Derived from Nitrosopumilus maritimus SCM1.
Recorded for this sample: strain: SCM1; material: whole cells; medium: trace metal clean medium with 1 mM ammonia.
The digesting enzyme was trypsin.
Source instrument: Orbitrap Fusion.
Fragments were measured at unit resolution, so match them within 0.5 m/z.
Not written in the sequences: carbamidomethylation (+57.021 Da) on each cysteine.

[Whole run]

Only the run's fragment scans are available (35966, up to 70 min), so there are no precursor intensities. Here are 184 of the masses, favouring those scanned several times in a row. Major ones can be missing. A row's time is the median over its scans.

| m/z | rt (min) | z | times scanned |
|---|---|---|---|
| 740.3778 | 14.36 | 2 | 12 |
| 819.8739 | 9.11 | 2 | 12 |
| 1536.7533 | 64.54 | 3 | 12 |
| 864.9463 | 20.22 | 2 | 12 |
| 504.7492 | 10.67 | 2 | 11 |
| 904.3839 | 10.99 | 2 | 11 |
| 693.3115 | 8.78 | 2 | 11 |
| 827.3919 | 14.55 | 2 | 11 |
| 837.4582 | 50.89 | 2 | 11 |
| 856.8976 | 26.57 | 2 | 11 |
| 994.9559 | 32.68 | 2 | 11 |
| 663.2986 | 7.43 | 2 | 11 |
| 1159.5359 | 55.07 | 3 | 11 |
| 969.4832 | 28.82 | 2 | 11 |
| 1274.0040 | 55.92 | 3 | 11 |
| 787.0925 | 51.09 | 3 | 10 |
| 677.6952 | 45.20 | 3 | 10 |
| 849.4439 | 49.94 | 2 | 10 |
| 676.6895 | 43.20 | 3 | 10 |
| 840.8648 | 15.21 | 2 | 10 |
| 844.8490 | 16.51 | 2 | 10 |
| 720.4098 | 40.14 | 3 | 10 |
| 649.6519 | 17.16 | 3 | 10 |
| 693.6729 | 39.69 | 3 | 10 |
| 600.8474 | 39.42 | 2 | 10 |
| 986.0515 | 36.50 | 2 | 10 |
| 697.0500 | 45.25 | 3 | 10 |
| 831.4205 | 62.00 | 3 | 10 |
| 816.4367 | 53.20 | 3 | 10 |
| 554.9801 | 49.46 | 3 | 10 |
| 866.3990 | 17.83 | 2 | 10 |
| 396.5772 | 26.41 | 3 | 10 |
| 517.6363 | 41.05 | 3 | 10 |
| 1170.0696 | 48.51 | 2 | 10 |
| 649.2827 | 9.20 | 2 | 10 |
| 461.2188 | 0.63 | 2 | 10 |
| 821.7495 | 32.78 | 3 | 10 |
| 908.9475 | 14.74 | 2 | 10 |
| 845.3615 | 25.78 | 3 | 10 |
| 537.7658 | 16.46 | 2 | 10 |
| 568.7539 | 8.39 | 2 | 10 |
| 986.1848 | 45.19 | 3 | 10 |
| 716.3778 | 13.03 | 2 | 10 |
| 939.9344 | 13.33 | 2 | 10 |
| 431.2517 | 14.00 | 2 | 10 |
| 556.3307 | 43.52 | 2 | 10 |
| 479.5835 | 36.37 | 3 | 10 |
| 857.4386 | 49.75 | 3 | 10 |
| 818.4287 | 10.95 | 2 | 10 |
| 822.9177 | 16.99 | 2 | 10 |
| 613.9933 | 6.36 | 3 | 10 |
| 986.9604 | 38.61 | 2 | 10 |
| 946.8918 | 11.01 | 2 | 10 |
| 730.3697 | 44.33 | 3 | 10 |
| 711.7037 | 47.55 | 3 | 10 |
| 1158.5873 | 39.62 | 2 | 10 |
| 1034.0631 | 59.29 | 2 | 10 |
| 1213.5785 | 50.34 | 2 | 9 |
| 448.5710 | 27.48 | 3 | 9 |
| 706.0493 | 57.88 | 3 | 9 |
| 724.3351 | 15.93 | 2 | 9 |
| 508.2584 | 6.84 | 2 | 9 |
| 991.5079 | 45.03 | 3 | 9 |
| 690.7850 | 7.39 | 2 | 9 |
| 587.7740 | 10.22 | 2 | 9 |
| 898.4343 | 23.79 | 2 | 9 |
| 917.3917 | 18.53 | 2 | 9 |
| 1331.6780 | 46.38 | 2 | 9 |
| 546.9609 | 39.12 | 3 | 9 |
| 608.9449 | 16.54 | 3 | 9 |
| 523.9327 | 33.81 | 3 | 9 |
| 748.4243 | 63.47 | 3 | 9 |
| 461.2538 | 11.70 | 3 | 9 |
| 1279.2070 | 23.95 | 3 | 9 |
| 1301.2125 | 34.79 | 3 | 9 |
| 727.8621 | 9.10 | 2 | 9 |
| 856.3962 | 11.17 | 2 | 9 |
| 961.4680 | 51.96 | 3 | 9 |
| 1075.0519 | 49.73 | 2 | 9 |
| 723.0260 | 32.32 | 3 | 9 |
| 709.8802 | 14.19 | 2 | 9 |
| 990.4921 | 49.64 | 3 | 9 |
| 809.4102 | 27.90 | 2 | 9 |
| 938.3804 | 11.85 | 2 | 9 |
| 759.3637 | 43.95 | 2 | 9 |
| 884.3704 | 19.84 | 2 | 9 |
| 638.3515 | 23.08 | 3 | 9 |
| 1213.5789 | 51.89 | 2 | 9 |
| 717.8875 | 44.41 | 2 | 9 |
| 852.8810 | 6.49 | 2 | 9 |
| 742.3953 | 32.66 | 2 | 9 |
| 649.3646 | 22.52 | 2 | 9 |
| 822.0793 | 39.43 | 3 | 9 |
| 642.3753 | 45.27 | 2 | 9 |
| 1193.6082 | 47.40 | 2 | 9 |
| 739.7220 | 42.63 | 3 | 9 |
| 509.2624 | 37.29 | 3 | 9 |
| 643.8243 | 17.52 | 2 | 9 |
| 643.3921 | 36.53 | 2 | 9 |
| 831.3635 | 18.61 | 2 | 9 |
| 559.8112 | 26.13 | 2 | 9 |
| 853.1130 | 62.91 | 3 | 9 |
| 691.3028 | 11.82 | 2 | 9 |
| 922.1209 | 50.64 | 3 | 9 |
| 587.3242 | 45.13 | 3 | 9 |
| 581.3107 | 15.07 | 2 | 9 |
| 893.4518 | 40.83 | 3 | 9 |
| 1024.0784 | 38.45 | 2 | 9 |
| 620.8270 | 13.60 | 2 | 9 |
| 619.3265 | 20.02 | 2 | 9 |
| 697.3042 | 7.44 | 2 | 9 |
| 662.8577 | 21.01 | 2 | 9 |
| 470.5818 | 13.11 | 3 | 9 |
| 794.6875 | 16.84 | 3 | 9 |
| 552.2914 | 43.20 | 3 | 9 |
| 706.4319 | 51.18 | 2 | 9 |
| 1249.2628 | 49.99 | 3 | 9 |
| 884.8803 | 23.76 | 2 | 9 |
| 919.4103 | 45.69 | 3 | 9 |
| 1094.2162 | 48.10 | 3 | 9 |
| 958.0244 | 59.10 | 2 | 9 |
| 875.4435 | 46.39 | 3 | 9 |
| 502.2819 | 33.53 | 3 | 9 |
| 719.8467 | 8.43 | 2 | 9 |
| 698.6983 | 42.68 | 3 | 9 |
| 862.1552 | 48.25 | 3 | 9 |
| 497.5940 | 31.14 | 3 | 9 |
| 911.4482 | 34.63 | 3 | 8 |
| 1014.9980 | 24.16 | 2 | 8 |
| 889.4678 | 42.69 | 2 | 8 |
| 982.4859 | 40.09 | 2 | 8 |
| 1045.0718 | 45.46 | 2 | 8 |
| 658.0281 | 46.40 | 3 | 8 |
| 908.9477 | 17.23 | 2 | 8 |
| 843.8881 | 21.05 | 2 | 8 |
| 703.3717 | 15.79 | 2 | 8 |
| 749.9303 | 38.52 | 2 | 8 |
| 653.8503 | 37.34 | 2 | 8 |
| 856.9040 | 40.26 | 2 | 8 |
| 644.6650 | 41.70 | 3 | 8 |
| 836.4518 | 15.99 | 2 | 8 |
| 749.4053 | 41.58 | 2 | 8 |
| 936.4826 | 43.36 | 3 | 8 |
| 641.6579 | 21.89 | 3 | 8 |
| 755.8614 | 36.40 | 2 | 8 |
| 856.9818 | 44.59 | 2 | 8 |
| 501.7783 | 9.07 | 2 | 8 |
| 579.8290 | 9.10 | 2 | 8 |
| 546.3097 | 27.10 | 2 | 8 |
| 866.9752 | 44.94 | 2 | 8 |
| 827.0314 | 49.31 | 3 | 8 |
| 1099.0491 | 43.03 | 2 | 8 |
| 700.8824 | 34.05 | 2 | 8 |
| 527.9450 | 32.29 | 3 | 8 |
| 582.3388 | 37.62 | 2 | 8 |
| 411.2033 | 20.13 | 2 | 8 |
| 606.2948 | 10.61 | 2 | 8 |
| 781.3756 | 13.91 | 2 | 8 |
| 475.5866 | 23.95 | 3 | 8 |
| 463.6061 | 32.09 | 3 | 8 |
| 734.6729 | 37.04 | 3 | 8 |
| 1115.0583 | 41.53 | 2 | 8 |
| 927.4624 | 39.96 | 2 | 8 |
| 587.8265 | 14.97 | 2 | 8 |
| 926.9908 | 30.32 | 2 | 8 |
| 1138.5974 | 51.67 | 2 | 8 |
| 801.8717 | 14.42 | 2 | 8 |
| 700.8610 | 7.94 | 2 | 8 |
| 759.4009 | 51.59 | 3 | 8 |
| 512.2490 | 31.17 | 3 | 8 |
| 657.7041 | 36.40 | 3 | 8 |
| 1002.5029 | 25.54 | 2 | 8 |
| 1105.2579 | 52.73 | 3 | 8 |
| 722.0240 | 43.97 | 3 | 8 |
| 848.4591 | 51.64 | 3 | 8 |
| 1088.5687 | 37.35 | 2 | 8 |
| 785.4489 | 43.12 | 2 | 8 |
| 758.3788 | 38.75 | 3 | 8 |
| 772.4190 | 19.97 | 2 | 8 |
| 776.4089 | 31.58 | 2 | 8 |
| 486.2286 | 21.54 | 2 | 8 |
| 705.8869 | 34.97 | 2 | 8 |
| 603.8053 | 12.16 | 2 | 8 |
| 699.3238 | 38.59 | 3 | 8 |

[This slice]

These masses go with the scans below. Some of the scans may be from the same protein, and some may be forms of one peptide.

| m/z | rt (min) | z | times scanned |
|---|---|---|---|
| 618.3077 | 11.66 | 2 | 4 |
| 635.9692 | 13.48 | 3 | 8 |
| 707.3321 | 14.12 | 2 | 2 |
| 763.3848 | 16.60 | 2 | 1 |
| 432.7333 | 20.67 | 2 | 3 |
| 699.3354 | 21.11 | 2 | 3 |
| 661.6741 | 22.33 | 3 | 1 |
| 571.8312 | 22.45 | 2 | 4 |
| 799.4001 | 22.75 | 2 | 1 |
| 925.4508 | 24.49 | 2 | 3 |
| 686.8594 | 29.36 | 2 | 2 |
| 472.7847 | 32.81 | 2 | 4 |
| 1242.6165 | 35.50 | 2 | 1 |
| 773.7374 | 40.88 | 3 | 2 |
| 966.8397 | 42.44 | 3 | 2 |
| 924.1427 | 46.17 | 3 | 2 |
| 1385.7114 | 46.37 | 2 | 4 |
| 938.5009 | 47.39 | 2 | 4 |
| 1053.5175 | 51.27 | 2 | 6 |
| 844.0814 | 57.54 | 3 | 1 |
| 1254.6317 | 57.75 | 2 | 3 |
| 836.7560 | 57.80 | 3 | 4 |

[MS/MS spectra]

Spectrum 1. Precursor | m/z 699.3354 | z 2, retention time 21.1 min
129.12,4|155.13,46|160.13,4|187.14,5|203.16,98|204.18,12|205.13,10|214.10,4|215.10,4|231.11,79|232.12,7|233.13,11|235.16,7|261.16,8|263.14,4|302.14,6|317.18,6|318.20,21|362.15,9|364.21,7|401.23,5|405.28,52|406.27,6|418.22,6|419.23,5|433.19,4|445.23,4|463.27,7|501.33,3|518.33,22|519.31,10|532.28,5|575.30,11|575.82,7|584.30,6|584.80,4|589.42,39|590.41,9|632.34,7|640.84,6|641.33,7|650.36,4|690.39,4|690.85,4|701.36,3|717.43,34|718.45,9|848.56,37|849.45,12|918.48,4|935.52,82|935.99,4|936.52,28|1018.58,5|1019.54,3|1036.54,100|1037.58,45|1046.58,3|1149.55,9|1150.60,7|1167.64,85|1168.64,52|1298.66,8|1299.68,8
Top candidate: VMMTSMQAISGGGK
ID confidence: 0.99
Source protein: aspartate-semialdehyde dehydrogenase (Nmar_1586, A9A604)
Assigned peaks:
* 129.12 = y1-H2O
* 187.14 = y2-NH3
* 203.16 = a2
* 204.18 = y2
* 214.10 = b2-NH3
* 231.11 = b2
* 261.16 = y3
* 318.20 = y4
* 362.15 = b3
* 405.28 = y5
* 406.27 = y5 M+1
* 445.23 = b4-H2O
* 463.27 = b4
* 501.33 = y6-NH3
* 518.33 = y6
* 532.28 = b5-H2O
* 575.30 = y12-H2O^2+
* 584.30 = y12^2+
* 589.42 = y7
* 590.41 = y7 M+1
* 640.84 = y13-H2O^2+
* 690.39 = prec-H2O^2+
* 717.43 = y8
* 718.45 = y8 M+1
* 848.56 = y9
* 849.45 = y9 M+1
* 918.48 = y10-NH3
* 935.52 = y10
* 1018.58 = y11-H2O
* 1036.54 = y11
* 1037.58 = y11 M+1
* 1149.55 = y12-H2O
* 1167.64 = y12
* 1168.64 = y12 M+1
* 1298.66 = y13
* 1299.68 = y13 M+1

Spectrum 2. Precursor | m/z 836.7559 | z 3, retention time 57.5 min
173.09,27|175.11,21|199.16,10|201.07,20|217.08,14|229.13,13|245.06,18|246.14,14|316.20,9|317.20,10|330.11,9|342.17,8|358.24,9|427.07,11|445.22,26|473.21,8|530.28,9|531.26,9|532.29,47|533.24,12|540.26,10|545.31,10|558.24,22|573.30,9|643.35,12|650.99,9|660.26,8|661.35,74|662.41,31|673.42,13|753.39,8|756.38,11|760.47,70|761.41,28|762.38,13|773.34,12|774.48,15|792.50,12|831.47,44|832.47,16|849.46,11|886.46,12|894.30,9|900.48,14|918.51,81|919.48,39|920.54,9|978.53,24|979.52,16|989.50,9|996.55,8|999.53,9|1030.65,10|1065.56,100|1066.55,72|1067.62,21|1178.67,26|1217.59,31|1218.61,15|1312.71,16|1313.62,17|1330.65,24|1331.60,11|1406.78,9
Top candidate: SIDELDTSQLDLIFSAVESQAAR
ID confidence: 0.99
Source protein: aspartate-semialdehyde dehydrogenase (Nmar_1586, A9A604)
Assigned peaks:
* 173.09 = a2
* 175.11 = y1
* 201.07 = b2
* 229.13 = y2-NH3
* 246.14 = y2
* 316.20 = b3
* 317.20 = y3
* 445.22 = b4 or y4
* 530.28 = a5
* 532.29 = y5
* 533.24 = y5 M+1
* 540.26 = b5-H2O
* 558.24 = b5
* 643.35 = y6-H2O
* 661.35 = y6
* 662.41 = y6 M+1
* 673.42 = b6
* 756.38 = b7-H2O
* 760.47 = y7
* 761.41 = y7 M+1
* 774.48 = b7
* 831.47 = y8
* 832.47 = y8 M+1
* 900.48 = y9-H2O
* 918.51 = y9
* 919.48 = y9 M+1
* 989.50 = b9
* 1065.56 = y10
* 1066.55 = y10 M+1
* 1178.67 = y11
* 1217.59 = b11
* 1218.61 = b11 M+1
* 1330.65 = b12
* 1331.60 = b12 M+1
* 1406.78 = y13

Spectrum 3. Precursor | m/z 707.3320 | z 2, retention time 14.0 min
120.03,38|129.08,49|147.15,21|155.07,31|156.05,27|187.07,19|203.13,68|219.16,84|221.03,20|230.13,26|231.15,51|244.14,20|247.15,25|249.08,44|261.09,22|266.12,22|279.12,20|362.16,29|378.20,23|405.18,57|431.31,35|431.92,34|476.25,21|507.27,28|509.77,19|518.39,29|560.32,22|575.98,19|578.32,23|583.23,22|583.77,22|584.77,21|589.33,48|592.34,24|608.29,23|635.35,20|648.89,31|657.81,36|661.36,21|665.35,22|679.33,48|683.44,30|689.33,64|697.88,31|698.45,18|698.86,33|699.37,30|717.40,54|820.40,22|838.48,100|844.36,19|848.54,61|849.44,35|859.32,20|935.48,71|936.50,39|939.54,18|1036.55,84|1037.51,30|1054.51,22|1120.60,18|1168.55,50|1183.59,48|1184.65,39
Relative to scan 1, this peptide measures about 15.99 Da heavier. Shared peaks include scan 1's y3, y5, y6, y7, y8, y9, y10 and y11. Shifted by that mass, divided by the ion's charge: scan 1's b3 to 378.20, y12 to 1183.59, y12^2+ to 592.34.
Top candidate: VMM(+15.99)TSMQAISGGGK
ID confidence: 0.90
Other contenders: VM(+15.99)MTSMQAISGGGK, probability 0.05
Source protein: aspartate-semialdehyde dehydrogenase (Nmar_1586, A9A604)
Assigned peaks under the best match:
* 129.08 = y1-H2O
* 147.15 = y1
* 187.07 = y2-NH3
* 203.13 = a2
* 231.15 = b2
* 244.14 = y3-NH3
* 261.09 = y3
* 378.20 = b3
* 405.18 = y5
* 518.39 = y6
* 589.33 = y7
* 592.34 = y12^2+
* 657.81 = y13^2+
* 679.33 = b6-H2O
* 698.45 = prec-H2O^2+
* 717.40 = y8
* 848.54 = y9
* 849.44 = y9 M+1
* 935.48 = y10
* 936.50 = y10 M+1
* 1036.55 = y11
* 1037.51 = y11 M+1
* 1183.59 = y12
* 1184.65 = y12 M+1

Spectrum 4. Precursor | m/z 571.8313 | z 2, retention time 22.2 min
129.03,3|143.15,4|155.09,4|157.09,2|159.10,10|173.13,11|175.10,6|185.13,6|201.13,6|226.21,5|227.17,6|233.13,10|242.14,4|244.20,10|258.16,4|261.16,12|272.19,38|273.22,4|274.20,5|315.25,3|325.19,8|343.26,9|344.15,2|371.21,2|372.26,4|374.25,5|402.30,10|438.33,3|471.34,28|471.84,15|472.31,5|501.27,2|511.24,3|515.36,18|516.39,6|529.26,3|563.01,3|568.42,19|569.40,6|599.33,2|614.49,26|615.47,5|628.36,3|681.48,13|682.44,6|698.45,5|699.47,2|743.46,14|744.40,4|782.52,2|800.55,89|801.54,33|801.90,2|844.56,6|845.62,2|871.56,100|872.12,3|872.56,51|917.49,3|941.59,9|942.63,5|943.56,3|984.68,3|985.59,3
Top candidate: TGIAGEVIQVR
ID confidence: 0.99
Source protein: Small ribosomal subunit protein eS28 (rps28e, A9A2Z4)
Assigned peaks:
* 157.09 = y1-H2O
* 159.10 = b2
* 175.10 = y1
* 244.20 = a3
* 272.19 = b3
* 274.20 = y2
* 315.25 = a4
* 325.19 = b4-H2O
* 343.26 = b4
* 402.30 = y3
* 501.27 = a6
* 511.24 = b6-H2O
* 515.36 = y4
* 516.39 = y4 M+1
* 529.26 = b6
* 563.01 = prec-H2O^2+
* 614.49 = y5
* 615.47 = y5 M+1
* 628.36 = b7
* 743.46 = y6
* 744.40 = y6 M+1
* 782.52 = y7-H2O
* 800.55 = y7
* 801.54 = y7 M+1
* 871.56 = y8
* 984.68 = y9

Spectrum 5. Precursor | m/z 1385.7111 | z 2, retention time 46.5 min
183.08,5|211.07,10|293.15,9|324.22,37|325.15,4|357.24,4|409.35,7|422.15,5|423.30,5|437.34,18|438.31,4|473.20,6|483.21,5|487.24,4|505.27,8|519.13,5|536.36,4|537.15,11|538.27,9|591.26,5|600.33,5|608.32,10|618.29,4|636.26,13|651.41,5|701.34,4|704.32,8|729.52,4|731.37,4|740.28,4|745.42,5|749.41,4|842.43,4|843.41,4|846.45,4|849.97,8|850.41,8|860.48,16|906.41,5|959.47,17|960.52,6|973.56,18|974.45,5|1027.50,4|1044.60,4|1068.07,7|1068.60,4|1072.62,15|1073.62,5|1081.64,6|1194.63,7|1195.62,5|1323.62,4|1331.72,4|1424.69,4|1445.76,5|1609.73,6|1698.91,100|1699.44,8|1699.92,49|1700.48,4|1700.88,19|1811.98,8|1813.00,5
Top candidate: YEEDVPILIPGVNDEQVELIETQK
ID confidence: 0.99
Source protein: aspartate-semialdehyde dehydrogenase (Nmar_1586, A9A604)
Assigned peaks:
* 293.15 = b2
* 422.15 = b3
* 487.24 = y4-H2O
* 505.27 = y4
* 519.13 = b4-H2O
* 537.15 = b4
* 600.33 = y5-H2O
* 608.32 = a5
* 636.26 = b5
* 731.37 = y6
* 842.43 = y7-H2O
* 843.41 = y7-NH3
* 846.45 = b7
* 849.97 = y15^2+
* 860.48 = y7
* 959.47 = b8 or y8
* 1044.60 = a9
* 1068.07 = y19^2+
* 1072.62 = b9
* 1073.62 = b9 M+1
* 1331.72 = y11
* 1445.76 = y12
* 1698.91 = y15

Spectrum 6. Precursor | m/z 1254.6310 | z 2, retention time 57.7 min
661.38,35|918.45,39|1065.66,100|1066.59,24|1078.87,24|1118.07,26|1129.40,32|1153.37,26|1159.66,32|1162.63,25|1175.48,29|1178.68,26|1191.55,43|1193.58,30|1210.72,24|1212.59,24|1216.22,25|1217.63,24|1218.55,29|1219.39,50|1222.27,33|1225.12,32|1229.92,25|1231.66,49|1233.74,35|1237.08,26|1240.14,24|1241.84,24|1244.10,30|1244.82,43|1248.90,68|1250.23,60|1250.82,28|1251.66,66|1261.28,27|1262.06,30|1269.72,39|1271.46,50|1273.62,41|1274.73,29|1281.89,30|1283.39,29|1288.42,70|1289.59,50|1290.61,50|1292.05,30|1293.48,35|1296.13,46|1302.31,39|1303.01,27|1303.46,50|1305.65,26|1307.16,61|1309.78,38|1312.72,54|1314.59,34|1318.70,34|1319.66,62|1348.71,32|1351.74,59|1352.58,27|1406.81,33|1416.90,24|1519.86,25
Same neutral mass as scan 2, in a different charge state and at about the same time. Shared peaks include that scan's b11, y6, y9, y10, y11 and y13.
Top candidate: SIDELDTSQLDLIFSAVESQAAR
ID confidence: 0.90
Source protein: aspartate-semialdehyde dehydrogenase (Nmar_1586, A9A604)
Assigned peaks:
* 661.38 = y6
* 918.45 = y9
* 1065.66 = y10
* 1066.59 = y10 M+1
* 1178.68 = y11
* 1217.63 = b11
* 1406.81 = y13
* 1519.86 = y14

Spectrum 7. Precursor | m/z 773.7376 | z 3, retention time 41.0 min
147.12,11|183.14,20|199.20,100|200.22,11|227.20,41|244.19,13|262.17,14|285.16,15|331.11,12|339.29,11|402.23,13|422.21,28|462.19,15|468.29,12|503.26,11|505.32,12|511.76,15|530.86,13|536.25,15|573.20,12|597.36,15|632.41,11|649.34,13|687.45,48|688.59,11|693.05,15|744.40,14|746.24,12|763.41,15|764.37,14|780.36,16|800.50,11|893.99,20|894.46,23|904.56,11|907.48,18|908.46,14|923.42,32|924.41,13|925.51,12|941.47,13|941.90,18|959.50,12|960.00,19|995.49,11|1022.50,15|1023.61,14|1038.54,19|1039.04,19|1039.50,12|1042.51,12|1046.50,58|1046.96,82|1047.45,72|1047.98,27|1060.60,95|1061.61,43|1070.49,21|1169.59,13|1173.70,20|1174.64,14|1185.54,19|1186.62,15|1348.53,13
Top candidate: SGVSAMGITDNILPYIPKEEGK
ID confidence: 0.90
Source protein: aspartate-semialdehyde dehydrogenase (Nmar_1586, A9A604)
Assigned peaks:
* 147.12 = y1
* 244.19 = b3
* 331.11 = b4
* 402.23 = b5
* 462.19 = y4
* 505.32 = a6
* 530.86 = y9^2+
* 687.45 = y6
* 688.59 = y6 M+1
* 800.50 = y7
* 894.46 = y16^2+
* 960.00 = y17^2+
* 995.49 = y18^2+
* 1038.54 = y19^2+
* 1042.51 = y9-H2O
* 1060.60 = y9
* 1061.61 = y9 M+1
* 1173.70 = y10
* 1174.64 = y10 M+1

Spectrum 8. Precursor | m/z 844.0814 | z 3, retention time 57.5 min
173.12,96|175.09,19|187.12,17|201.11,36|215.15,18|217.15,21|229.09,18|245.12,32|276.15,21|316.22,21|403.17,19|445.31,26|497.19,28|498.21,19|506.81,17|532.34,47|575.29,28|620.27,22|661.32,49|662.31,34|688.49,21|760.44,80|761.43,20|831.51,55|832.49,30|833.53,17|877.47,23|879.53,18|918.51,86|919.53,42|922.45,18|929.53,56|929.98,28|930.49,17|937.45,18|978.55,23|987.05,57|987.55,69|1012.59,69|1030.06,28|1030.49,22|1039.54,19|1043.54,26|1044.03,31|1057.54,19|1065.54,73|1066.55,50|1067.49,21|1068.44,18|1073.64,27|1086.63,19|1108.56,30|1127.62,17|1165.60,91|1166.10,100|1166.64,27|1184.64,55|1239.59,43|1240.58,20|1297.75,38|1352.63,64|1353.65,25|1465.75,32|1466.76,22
Relative to scan 6, this peptide measures about 21.97 Da heavier. The peaks in common include scan 6's y6, y9 and y10. Shifted by that mass: that scan's b11 to 1239.59.
Top candidate: SIDELDTSQLDLIFSAVESQAAR + a sodium ion in place of a proton (+21.982 Da) (site open)
ID confidence: 0.90
Source protein: aspartate-semialdehyde dehydrogenase (Nmar_1586, A9A604)
Assigned peaks:
* 173.12 = a2
* 175.09 = y1
* 201.11 = b2
* 229.09 = y2-NH3
* 316.22 = b3
* 445.31 = y4
* 532.34 = y5
* 620.27 = b11^2+
* 661.32 = y6
* 760.44 = y7
* 761.43 = y7 M+1
* 831.51 = y8
* 832.49 = y8 M+1
* 918.51 = y9
* 919.53 = y9 M+1
* 929.53 = y17^2+
* 987.05 = y18^2+
* 1043.54 = y19^2+ or b19^2+
* 1065.54 = y10
* 1066.55 = y10 M+1
* 1165.60 = y21^2+
* 1239.59 = b11
* 1240.58 = b11 M+1
* 1352.63 = b12
* 1353.65 = b12 M+1
* 1465.75 = b13
* 1466.76 = b13 M+1

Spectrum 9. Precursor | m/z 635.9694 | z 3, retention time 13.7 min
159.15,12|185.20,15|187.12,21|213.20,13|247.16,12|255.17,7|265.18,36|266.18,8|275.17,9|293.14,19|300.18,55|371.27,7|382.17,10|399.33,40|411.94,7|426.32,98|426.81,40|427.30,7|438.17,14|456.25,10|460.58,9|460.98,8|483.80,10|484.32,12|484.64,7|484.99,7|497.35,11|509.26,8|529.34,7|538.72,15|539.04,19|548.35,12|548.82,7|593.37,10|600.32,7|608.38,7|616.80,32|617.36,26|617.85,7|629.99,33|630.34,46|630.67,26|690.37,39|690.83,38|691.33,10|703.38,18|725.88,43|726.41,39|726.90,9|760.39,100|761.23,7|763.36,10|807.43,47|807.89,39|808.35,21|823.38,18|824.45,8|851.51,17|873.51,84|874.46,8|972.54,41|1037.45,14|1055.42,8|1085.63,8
Top candidate: EYYAFHEDPTRPQPR
ID confidence: 0.99
Source protein: aspartate-semialdehyde dehydrogenase (Nmar_1586, A9A604)
Assigned peaks:
* 255.17 = y2-NH3
* 265.18 = a2
* 275.17 = b2-H2O
* 293.14 = b2
* 382.17 = y3-H2O
* 426.32 = y7^2+
* 438.17 = b3-H2O
* 456.25 = b3
* 460.58 = y11^3+
* 483.80 = y8^2+
* 497.35 = y4
* 509.26 = b4-H2O
* 538.72 = y13^3+
* 548.35 = y9^2+
* 616.80 = y10^2+
* 630.34 = prec-H2O^3+
* 690.37 = y11^2+
* 725.88 = y12^2+
* 807.43 = y13^2+
* 851.51 = y7
* 1037.45 = b8-H2O
* 1055.42 = b8

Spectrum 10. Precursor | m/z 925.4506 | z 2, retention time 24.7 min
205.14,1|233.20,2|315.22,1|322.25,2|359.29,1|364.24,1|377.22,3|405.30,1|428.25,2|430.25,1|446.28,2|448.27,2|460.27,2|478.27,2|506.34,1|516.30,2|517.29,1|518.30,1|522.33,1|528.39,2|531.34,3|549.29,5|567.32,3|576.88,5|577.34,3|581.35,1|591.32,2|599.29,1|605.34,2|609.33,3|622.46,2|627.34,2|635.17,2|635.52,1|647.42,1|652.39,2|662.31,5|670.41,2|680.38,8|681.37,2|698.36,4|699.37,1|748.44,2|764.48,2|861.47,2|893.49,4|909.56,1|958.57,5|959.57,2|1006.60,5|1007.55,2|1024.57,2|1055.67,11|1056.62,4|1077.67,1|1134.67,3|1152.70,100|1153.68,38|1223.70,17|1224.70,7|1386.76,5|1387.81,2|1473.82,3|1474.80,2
Top candidate: MTGSSYAPPPITEEEIK
ID confidence: 0.99
Source protein: CBS domain containing protein (Nmar_0832, A9A5L7)
Assigned peaks:
* 377.22 = b4
* 446.28 = b5-H2O
* 518.30 = y4
* 576.88 = y10^2+
* 609.33 = b6-H2O
* 647.42 = y5
* 670.41 = a7
* 680.38 = b7-H2O
* 681.37 = b7-H2O M+1
* 698.36 = b7
* 699.37 = b7 M+1
* 748.44 = y6
* 958.57 = y8
* 959.57 = y8 M+1
* 1055.67 = y9
* 1056.62 = y9 M+1
* 1134.67 = y10-H2O
* 1152.70 = y10
* 1153.68 = y10 M+1
* 1223.70 = y11
* 1224.70 = y11 M+1
* 1386.76 = y12
* 1387.81 = y12 M+1
* 1473.82 = y13
* 1474.80 = y13 M+1

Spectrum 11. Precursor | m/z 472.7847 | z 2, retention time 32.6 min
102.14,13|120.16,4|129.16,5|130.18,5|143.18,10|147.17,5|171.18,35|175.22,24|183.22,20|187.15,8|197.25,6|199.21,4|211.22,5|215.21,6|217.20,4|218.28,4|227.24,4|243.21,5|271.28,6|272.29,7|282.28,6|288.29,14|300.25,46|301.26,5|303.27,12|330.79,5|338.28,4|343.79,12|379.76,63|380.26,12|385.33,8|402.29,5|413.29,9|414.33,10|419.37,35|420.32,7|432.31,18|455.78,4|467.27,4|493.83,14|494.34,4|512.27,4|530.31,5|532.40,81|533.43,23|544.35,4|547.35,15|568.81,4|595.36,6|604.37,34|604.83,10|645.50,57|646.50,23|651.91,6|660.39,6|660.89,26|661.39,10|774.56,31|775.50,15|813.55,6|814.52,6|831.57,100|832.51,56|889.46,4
Top candidate: LGEILMLR
ID confidence: 0.99
Source protein: Small ribosomal subunit protein eS28 (rps28e, A9A2Z4)
Assigned peaks:
* 143.18 = a2
* 171.18 = b2
* 175.22 = y1
* 271.28 = y2-NH3
* 272.29 = a3
* 282.28 = b3-H2O
* 288.29 = y2
* 300.25 = b3
* 385.33 = a4
* 402.29 = y3-NH3
* 413.29 = b4
* 419.37 = y3
* 420.32 = y3 M+1
* 532.40 = y4
* 533.43 = y4 M+1
* 645.50 = y5
* 646.50 = y5 M+1
* 774.56 = y6
* 775.50 = y6 M+1
* 813.55 = y7-H2O
* 831.57 = y7
* 832.51 = y7 M+1

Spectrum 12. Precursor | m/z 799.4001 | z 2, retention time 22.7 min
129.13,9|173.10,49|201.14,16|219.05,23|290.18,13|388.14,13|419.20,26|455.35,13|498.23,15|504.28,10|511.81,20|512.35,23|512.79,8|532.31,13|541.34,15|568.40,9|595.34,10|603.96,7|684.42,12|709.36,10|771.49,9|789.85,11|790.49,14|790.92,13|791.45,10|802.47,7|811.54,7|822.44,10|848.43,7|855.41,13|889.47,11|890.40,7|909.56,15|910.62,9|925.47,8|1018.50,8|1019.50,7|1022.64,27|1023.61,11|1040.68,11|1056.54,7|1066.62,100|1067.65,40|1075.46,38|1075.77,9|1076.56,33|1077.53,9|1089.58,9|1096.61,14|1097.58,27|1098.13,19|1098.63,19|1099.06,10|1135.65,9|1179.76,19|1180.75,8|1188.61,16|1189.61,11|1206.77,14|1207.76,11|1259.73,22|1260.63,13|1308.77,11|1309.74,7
Top candidate: M(+15.99)AAELPVVSTSSAYR
ID confidence: 0.99
Source protein: aspartate-semialdehyde dehydrogenase (Nmar_1586, A9A604)
Assigned peaks:
* 201.14 = b2-H2O
* 219.05 = b2
* 290.18 = b3
* 419.20 = b4
* 504.28 = a5
* 532.31 = b5
* 684.42 = y6
* 771.49 = y7
* 790.49 = prec-H2O^2+
* 1066.62 = y10
* 1067.65 = y10 M+1
* 1179.76 = y11
* 1180.75 = y11 M+1
* 1308.77 = y12
* 1309.74 = y12 M+1

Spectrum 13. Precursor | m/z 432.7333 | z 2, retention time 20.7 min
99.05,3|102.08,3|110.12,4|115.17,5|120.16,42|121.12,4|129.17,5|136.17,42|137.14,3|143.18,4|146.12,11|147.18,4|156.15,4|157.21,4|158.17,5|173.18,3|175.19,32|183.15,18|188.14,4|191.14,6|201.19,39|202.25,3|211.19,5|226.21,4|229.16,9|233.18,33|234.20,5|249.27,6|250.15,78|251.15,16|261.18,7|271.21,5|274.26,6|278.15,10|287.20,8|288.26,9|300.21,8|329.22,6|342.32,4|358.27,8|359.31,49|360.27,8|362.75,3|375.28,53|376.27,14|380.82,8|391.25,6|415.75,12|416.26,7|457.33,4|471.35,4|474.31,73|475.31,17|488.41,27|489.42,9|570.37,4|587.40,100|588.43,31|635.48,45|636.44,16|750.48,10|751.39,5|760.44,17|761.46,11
Top candidate: NYLDAIR
ID confidence: 0.99
Source protein: aspartate-semialdehyde dehydrogenase (Nmar_1586, A9A604)
Assigned peaks:
* 136.17 = Imm-Y
* 158.17 = y1-NH3
* 175.19 = y1
* 250.15 = a2
* 261.18 = b2-NH3
* 271.21 = y2-NH3
* 278.15 = b2
* 288.26 = y2
* 342.32 = y3-NH3
* 359.31 = y3
* 360.27 = y3 M+1
* 391.25 = b3
* 457.33 = y4-NH3
* 474.31 = y4
* 475.31 = y4 M+1
* 570.37 = y5-NH3
* 587.40 = y5
* 588.43 = y5 M+1
* 750.48 = y6
* 751.39 = y6 M+1

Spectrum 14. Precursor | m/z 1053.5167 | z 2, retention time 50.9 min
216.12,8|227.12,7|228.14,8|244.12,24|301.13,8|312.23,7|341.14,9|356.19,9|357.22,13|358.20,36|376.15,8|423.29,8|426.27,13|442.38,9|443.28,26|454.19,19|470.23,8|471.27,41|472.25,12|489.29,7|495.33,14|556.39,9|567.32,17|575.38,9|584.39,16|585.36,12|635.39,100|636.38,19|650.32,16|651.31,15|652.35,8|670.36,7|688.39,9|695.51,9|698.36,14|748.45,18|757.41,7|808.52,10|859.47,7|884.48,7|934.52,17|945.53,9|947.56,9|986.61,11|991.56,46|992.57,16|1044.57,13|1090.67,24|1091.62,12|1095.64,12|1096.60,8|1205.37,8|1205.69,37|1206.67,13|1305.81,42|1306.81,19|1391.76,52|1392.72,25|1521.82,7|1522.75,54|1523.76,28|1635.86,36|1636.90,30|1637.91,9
Top candidate: NEGGIIMWDVGGEIPDYIK
ID confidence: 0.99
Source protein: aspartate-semialdehyde dehydrogenase (Nmar_1586, A9A604)
Assigned peaks:
* 216.12 = a2
* 227.12 = b2-NH3
* 244.12 = b2
* 301.13 = b3
* 341.14 = b4-NH3
* 358.20 = b4
* 423.29 = y3
* 443.28 = a5
* 454.19 = b5-NH3
* 471.27 = b5
* 472.25 = b5 M+1
* 556.39 = a6
* 567.32 = b6-NH3
* 584.39 = b6
* 635.39 = y5
* 636.38 = y5 M+1
* 698.36 = b7-NH3
* 748.45 = y6
* 859.47 = y7-H2O
* 884.48 = b8-NH3
* 934.52 = y8
* 991.56 = y9
* 992.57 = y9 M+1
* 1044.57 = prec-H2O^2+
* 1090.67 = y10
* 1091.62 = y10 M+1
* 1205.69 = y11
* 1206.67 = y11 M+1
* 1391.76 = y12
* 1392.72 = y12 M+1
* 1522.75 = y13
* 1523.76 = y13 M+1
* 1635.86 = y14
* 1636.90 = y14 M+1

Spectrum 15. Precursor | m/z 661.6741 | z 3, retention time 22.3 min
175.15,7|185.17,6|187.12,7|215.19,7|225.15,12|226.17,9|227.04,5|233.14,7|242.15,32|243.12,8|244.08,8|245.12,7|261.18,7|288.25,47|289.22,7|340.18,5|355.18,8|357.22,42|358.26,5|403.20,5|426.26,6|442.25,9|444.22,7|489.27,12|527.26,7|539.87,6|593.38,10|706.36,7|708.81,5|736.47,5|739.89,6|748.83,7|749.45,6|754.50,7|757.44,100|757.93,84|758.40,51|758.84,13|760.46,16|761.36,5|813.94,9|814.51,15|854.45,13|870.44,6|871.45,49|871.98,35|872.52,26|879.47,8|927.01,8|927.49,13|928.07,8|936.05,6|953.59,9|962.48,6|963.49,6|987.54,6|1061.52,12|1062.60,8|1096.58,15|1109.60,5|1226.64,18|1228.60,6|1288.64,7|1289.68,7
Top candidate: LQDIPQEGDKVEVEDLR
ID confidence: 0.99
Source protein: CBS domain containing protein (Nmar_0832, A9A5L7)
Assigned peaks:
* 175.15 = y1
* 225.15 = b2-NH3
* 242.15 = b2
* 288.25 = y2
* 340.18 = b3-NH3
* 357.22 = b3
* 358.26 = b3 M+1
* 403.20 = y3
* 442.25 = a4
* 708.81 = y12^2+
* 757.44 = y13^2+
* 760.46 = y6
* 761.36 = y6 M+1
* 813.94 = y14^2+
* 871.45 = y15^2+
* 987.54 = y8
* 1288.64 = y11

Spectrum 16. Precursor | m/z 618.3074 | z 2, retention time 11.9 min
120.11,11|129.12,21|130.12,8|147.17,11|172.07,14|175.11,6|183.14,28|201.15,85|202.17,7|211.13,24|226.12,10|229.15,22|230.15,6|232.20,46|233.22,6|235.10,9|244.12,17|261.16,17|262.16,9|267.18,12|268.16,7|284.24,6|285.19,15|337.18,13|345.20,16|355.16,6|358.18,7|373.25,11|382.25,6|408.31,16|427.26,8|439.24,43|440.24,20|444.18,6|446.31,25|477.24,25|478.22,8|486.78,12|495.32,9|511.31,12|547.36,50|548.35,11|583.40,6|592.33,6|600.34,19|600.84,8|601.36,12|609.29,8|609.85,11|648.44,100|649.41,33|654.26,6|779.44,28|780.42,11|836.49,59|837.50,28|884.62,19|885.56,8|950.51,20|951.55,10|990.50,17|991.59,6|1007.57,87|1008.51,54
Top candidate: EVGNGMTTTIGR
ID confidence: 0.99
Source protein: aspartate-semialdehyde dehydrogenase (Nmar_1586, A9A604)
Assigned peaks:
* 175.11 = y1
* 201.15 = a2
* 211.13 = b2-H2O
* 229.15 = b2
* 232.20 = y2
* 345.20 = y3
* 382.25 = b4-H2O
* 439.24 = b5-H2O
* 446.31 = y4
* 547.36 = y5
* 548.35 = y5 M+1
* 609.29 = prec-H2O^2+
* 648.44 = y6
* 649.41 = y6 M+1
* 779.44 = y7
* 780.42 = y7 M+1
* 836.49 = y8
* 837.50 = y8 M+1
* 950.51 = y9
* 951.55 = y9 M+1
* 990.50 = y10-NH3
* 991.59 = y10-NH3 M+1
* 1007.57 = y10
* 1008.51 = y10 M+1

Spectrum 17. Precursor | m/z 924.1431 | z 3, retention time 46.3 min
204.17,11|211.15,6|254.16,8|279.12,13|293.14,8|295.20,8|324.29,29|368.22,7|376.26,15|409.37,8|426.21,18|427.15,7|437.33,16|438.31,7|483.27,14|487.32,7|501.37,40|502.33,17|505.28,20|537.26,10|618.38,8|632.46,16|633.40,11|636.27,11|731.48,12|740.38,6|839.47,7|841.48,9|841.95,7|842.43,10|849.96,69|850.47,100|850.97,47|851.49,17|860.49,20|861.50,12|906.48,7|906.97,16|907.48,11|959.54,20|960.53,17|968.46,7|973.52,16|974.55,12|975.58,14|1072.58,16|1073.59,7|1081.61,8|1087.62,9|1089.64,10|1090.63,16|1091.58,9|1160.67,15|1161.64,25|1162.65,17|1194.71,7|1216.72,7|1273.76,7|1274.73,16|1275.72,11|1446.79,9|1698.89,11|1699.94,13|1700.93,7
Same neutral mass as scan 5, in a different charge state and at about the same time. Shared peaks include scan 5's b4, b5, b9, y4, y6, y7, y15 and y15^2+.
Top candidate: YEEDVPILIPGVNDEQVELIETQK
ID confidence: 0.99
Source protein: aspartate-semialdehyde dehydrogenase (Nmar_1586, A9A604)
Assigned peaks:
* 293.14 = b2
* 376.26 = y3
* 487.32 = y4-H2O
* 505.28 = y4
* 537.26 = b4
* 618.38 = y5
* 636.27 = b5
* 731.48 = y6
* 842.43 = b15^2+ or y7-H2O
* 849.96 = y15^2+
* 860.49 = y7
* 861.50 = y7 M+1
* 959.54 = y8
* 1072.58 = b9
* 1073.59 = b9 M+1
* 1087.62 = y9
* 1216.72 = y10
* 1698.89 = y15
* 1699.94 = y15 M+1

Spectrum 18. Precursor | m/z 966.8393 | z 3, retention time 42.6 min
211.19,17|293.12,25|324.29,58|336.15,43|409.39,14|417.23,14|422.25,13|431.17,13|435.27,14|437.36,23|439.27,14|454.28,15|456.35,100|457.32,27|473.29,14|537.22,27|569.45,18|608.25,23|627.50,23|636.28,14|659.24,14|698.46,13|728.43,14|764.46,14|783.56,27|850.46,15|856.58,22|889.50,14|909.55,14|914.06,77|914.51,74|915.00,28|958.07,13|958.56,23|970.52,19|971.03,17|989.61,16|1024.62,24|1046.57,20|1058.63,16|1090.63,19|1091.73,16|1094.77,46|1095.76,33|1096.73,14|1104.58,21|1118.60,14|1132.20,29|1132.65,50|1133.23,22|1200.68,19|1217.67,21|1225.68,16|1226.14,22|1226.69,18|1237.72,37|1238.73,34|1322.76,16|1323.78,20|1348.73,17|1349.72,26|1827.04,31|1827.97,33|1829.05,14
Against scan 5, the neutral mass is about 128.09 Da heavier. Recurring here: scan 5's b2, b3, b4 and b5. Moved by the same mass, divided by the ion's charge: that scan's y15 to 1827.04 (y16 here), y15^2+ to 914.06 (y16^2+ here), y19^2+ to 1132.20 (y20^2+ here).
Top candidate: YEEDVPILIPGVNDEQVELIETQKK
ID confidence: 0.90
Source protein: aspartate-semialdehyde dehydrogenase (Nmar_1586, A9A604)
Assigned peaks:
* 293.12 = b2
* 422.25 = b3
* 537.22 = b4
* 608.25 = a5 or y10^2+
* 636.28 = b5
* 728.43 = y6-H2O
* 856.58 = y15-H2O^2+
* 914.06 = y16^2+
* 970.52 = y17^2+ or y8-H2O
* 1132.20 = y20^2+
* 1226.69 = b11
* 1827.04 = y16
* 1827.97 = y16 M+1

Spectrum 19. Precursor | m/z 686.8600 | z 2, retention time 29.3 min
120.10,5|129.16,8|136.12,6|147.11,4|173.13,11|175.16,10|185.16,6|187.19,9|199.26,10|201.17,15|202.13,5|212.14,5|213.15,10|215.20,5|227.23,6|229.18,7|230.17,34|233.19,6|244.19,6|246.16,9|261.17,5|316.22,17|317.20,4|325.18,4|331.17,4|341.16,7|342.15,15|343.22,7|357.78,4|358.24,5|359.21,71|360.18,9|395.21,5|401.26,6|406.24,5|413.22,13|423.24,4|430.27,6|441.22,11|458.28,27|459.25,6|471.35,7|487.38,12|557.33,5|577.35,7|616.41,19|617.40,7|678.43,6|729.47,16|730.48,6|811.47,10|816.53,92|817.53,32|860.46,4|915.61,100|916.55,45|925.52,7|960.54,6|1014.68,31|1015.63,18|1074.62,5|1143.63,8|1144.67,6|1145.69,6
Top candidate: DNEVVSLEQIAR
ID confidence: 0.99
Source protein: CBS domain containing protein (Nmar_0832, A9A5L7)
Assigned peaks:
* 175.16 = y1
* 212.14 = b2-H2O
* 213.15 = b2-NH3
* 229.18 = y2-NH3
* 230.17 = b2
* 246.16 = y2
* 331.17 = a3
* 341.16 = b3-H2O
* 342.15 = b3-NH3
* 359.21 = b3
* 360.18 = b3 M+1
* 430.27 = a4
* 441.22 = b4-NH3
* 458.28 = b4
* 459.25 = b4 M+1
* 487.38 = y4
* 557.33 = b5
* 616.41 = y5
* 617.40 = y5 M+1
* 729.47 = y6
* 730.48 = y6 M+1
* 816.53 = y7
* 817.53 = y7 M+1
* 915.61 = y8
* 916.55 = y8 M+1
* 1014.68 = y9
* 1015.63 = y9 M+1
* 1143.63 = y10
* 1144.67 = y10 M+1

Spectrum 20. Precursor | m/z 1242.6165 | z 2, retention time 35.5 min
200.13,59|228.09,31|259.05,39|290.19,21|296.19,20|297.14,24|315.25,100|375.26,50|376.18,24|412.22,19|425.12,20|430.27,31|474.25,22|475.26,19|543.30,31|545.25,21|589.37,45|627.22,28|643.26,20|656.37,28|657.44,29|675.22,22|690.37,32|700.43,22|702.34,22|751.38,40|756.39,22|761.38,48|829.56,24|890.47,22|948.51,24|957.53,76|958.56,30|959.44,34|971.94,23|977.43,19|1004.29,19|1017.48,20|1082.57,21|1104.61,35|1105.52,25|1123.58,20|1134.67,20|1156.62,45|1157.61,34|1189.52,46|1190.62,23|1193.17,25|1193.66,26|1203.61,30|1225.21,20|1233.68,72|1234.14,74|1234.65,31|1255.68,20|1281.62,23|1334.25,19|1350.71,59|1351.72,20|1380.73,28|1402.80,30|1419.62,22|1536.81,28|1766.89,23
Top candidate: VPVIDGHTESVFVETSEDIDPAK
ID confidence: 0.90
Source protein: aspartate-semialdehyde dehydrogenase (Nmar_1586, A9A604)
Assigned peaks:
* 200.13 = y2-H2O
* 296.19 = b3
* 297.14 = y3-H2O
* 315.25 = y3
* 412.22 = y4-H2O
* 430.27 = y4
* 543.30 = y5
* 700.43 = b7-H2O
* 948.51 = b9
* 957.53 = y9-H2O
* 958.56 = y9-H2O M+1
* 1017.48 = b10-H2O
* 1104.61 = y10
* 1105.52 = y10 M+1
* 1134.67 = b11
* 1193.17 = y22^2+
* 1203.61 = y11
* 1233.68 = prec-H2O^2+
* 1281.62 = b12
* 1350.71 = y12
* 1351.72 = y12 M+1
* 1380.73 = b13
* 1536.81 = y14
* 1766.89 = y16

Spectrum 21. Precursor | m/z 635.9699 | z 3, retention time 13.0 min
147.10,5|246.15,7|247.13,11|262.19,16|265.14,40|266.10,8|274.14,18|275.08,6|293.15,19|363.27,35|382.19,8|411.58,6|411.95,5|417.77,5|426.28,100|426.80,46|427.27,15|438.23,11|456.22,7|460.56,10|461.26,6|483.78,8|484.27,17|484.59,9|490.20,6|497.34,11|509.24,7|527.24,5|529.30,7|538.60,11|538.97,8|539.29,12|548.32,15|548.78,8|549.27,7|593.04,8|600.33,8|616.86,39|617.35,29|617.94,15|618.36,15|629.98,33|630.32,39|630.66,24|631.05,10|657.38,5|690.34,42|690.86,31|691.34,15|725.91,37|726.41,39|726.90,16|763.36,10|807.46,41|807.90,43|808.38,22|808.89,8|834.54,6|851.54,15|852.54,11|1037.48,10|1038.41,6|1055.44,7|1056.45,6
The same precursor as scan 9. Shared peaks include that scan's y7, y7^2+, y8^2+, y9^2+, y10^2+, y11^2+, y12^2+ and y13^2+.
Top candidate: EYYAFHEDPTRPQPR
ID confidence: 0.99
Source protein: aspartate-semialdehyde dehydrogenase (Nmar_1586, A9A604)
Assigned peaks:
* 265.14 = a2
* 293.15 = b2
* 382.19 = y3-H2O
* 426.28 = y7^2+
* 438.23 = b3-H2O
* 456.22 = b3
* 483.78 = y8^2+
* 484.59 = y12^3+
* 497.34 = y4
* 509.24 = b4-H2O
* 527.24 = b4
* 548.32 = y9^2+
* 593.04 = y14^3+
* 616.86 = y10^2+
* 630.32 = prec-H2O^3+
* 690.34 = y11^2+
* 725.91 = y12^2+
* 807.46 = y13^2+
* 834.54 = y7-NH3
* 851.54 = y7
* 1037.48 = b8-H2O
* 1038.41 = b8-H2O M+1
* 1055.44 = b8
* 1056.45 = b8 M+1

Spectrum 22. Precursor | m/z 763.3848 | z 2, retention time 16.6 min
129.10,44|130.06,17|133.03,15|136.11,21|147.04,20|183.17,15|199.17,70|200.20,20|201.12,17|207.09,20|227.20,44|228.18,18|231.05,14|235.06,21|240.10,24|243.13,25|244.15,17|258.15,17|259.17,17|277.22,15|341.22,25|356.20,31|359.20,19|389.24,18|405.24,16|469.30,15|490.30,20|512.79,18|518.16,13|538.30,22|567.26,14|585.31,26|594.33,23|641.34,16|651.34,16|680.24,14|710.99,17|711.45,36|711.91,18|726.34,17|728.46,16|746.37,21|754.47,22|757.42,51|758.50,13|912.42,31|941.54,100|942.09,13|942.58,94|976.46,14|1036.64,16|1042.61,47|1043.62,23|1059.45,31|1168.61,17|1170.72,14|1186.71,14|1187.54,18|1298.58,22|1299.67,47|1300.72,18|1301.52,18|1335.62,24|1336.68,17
Relative to scan 1, the neutral mass is about 128.10 Da heavier. Shared peaks include scan 1's y5, y6, y11 and y13. Moved by the same mass: scan 1's b2 to 359.20 (b3 here), b3 to 490.30 (b4 here).
Top candidate: KVMMTSMQAISGGGK
ID confidence: 0.90
Source protein: aspartate-semialdehyde dehydrogenase (Nmar_1586, A9A604)
Assigned peaks:
* 129.10 = y1-H2O
* 147.04 = y1
* 243.13 = y3-H2O
* 341.22 = b3-H2O
* 359.20 = b3
* 405.24 = y5
* 490.30 = b4
* 518.16 = y6
* 754.47 = prec-H2O^2+
* 1036.64 = y11
* 1298.58 = y13

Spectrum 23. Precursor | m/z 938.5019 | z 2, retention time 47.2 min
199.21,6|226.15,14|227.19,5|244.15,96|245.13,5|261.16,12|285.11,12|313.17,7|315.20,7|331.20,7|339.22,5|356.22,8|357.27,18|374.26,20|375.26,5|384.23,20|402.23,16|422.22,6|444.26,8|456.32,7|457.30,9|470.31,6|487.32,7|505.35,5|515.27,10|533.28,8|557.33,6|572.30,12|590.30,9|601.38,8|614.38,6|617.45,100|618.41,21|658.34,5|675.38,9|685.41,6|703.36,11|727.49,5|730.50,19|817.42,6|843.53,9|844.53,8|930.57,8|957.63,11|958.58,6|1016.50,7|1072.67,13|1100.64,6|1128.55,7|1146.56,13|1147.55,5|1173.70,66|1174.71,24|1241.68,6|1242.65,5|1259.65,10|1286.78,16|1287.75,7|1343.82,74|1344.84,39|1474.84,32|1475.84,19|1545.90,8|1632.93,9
Relative to scan 7, the neutral mass is about 443.20 Da lighter. Shared peaks include that scan's b4 and b5. Moved by the same mass: that scan's y7 to 357.27 (y3 here), y9 to 617.45 (y5 here), y10 to 730.50 (y6 here).
Top candidate: SGVSAMGITDNILPYIPK
ID confidence: 0.99
Source protein: aspartate-semialdehyde dehydrogenase (Nmar_1586, A9A604)
Assigned peaks:
* 226.15 = b3-H2O or y2-H2O
* 244.15 = b3 or y2
* 313.17 = b4-H2O
* 331.20 = b4
* 339.22 = y3-H2O
* 357.27 = y3
* 374.26 = a5
* 384.23 = b5-H2O
* 402.23 = b5
* 505.35 = a6
* 515.27 = b6-H2O
* 533.28 = b6
* 572.30 = b7-H2O
* 590.30 = b7
* 617.45 = y5
* 618.41 = y5 M+1
* 675.38 = a8
* 685.41 = b8-H2O
* 703.36 = b8
* 730.50 = y6
* 843.53 = y7
* 957.63 = y8
* 958.58 = y8 M+1
* 1016.50 = b11-NH3
* 1072.67 = y9
* 1128.55 = b12-H2O
* 1146.56 = b12
* 1147.55 = b12 M+1
* 1173.70 = y10
* 1174.71 = y10 M+1
* 1241.68 = b13-H2O
* 1259.65 = b13
* 1286.78 = y11
* 1287.75 = y11 M+1
* 1343.82 = y12
* 1344.84 = y12 M+1
* 1474.84 = y13
* 1475.84 = y13 M+1
* 1545.90 = y14
* 1632.93 = y15

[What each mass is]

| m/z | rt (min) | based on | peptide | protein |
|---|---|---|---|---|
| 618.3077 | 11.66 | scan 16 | EVGNGMTTTIGR | aspartate-semialdehyde dehydrogenase (A9A604) |
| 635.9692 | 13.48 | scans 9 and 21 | EYYAFHEDPTRPQPR | aspartate-semialdehyde dehydrogenase (A9A604) |
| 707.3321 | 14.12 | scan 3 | VMM(+15.99)TSMQAISGGGK (site uncertain) | aspartate-semialdehyde dehydrogenase (A9A604) |
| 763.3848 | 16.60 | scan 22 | KVMMTSMQAISGGGK | aspartate-semialdehyde dehydrogenase (A9A604) |
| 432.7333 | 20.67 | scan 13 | NYLDAIR | aspartate-semialdehyde dehydrogenase (A9A604) |
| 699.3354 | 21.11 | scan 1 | VMMTSMQAISGGGK | aspartate-semialdehyde dehydrogenase (A9A604) |
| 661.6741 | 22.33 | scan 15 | LQDIPQEGDKVEVEDLR | CBS domain containing protein (A9A5L7) |
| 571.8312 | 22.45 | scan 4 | TGIAGEVIQVR | rps28e |
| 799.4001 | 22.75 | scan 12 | M(+15.99)AAELPVVSTSSAYR | aspartate-semialdehyde dehydrogenase (A9A604) |
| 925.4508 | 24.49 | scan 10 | MTGSSYAPPPITEEEIK | CBS domain containing protein (A9A5L7) |
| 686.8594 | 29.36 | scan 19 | DNEVVSLEQIAR | CBS domain containing protein (A9A5L7) |
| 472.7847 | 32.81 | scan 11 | LGEILMLR | rps28e |
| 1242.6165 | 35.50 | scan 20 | VPVIDGHTESVFVETSEDIDPAK | aspartate-semialdehyde dehydrogenase (A9A604) |
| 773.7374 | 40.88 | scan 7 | SGVSAMGITDNILPYIPKEEGK | aspartate-semialdehyde dehydrogenase (A9A604) |
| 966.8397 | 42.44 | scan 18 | YEEDVPILIPGVNDEQVELIETQKK | aspartate-semialdehyde dehydrogenase (A9A604) |
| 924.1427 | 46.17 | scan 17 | YEEDVPILIPGVNDEQVELIETQK | aspartate-semialdehyde dehydrogenase (A9A604) |
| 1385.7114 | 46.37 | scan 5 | YEEDVPILIPGVNDEQVELIETQK | aspartate-semialdehyde dehydrogenase (A9A604) |
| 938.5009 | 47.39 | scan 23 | SGVSAMGITDNILPYIPK | aspartate-semialdehyde dehydrogenase (A9A604) |
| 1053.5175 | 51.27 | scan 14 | NEGGIIMWDVGGEIPDYIK | aspartate-semialdehyde dehydrogenase (A9A604) |
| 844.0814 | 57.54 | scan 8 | SIDELDTSQLDLIFSAVESQAAR with a sodium ion in place of a proton (+21.982 Da) (unlocalised) | aspartate-semialdehyde dehydrogenase (A9A604) |
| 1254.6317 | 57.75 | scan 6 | SIDELDTSQLDLIFSAVESQAAR | aspartate-semialdehyde dehydrogenase (A9A604) |
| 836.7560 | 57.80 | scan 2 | SIDELDTSQLDLIFSAVESQAAR | aspartate-semialdehyde dehydrogenase (A9A604) |

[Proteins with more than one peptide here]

- Scans 1, 2, 3, 5, 6, 7, 8, 9, 12, 13, 14, 16, 17, 18, 20, 21, 22 and 23: 13 peptides of aspartate-semialdehyde dehydrogenase (Nmar_1586, A9A604). These scans cover residues 44-69, 75-97, 103-142, 176-212, 243-265, 288-302 and 306-317 of its 358 residues.
- Scans 4 and 11: 2 peptides of Small ribosomal subunit protein eS28 (rps28e, A9A2Z4). These scans cover residues 20-30 and 53-60 of its 70 residues.
- Scans 10, 15 and 19: 3 peptides of CBS domain containing protein (Nmar_0832, A9A5L7). These scans cover residues 154-170, 261-272 and 380-396 of its 417 residues.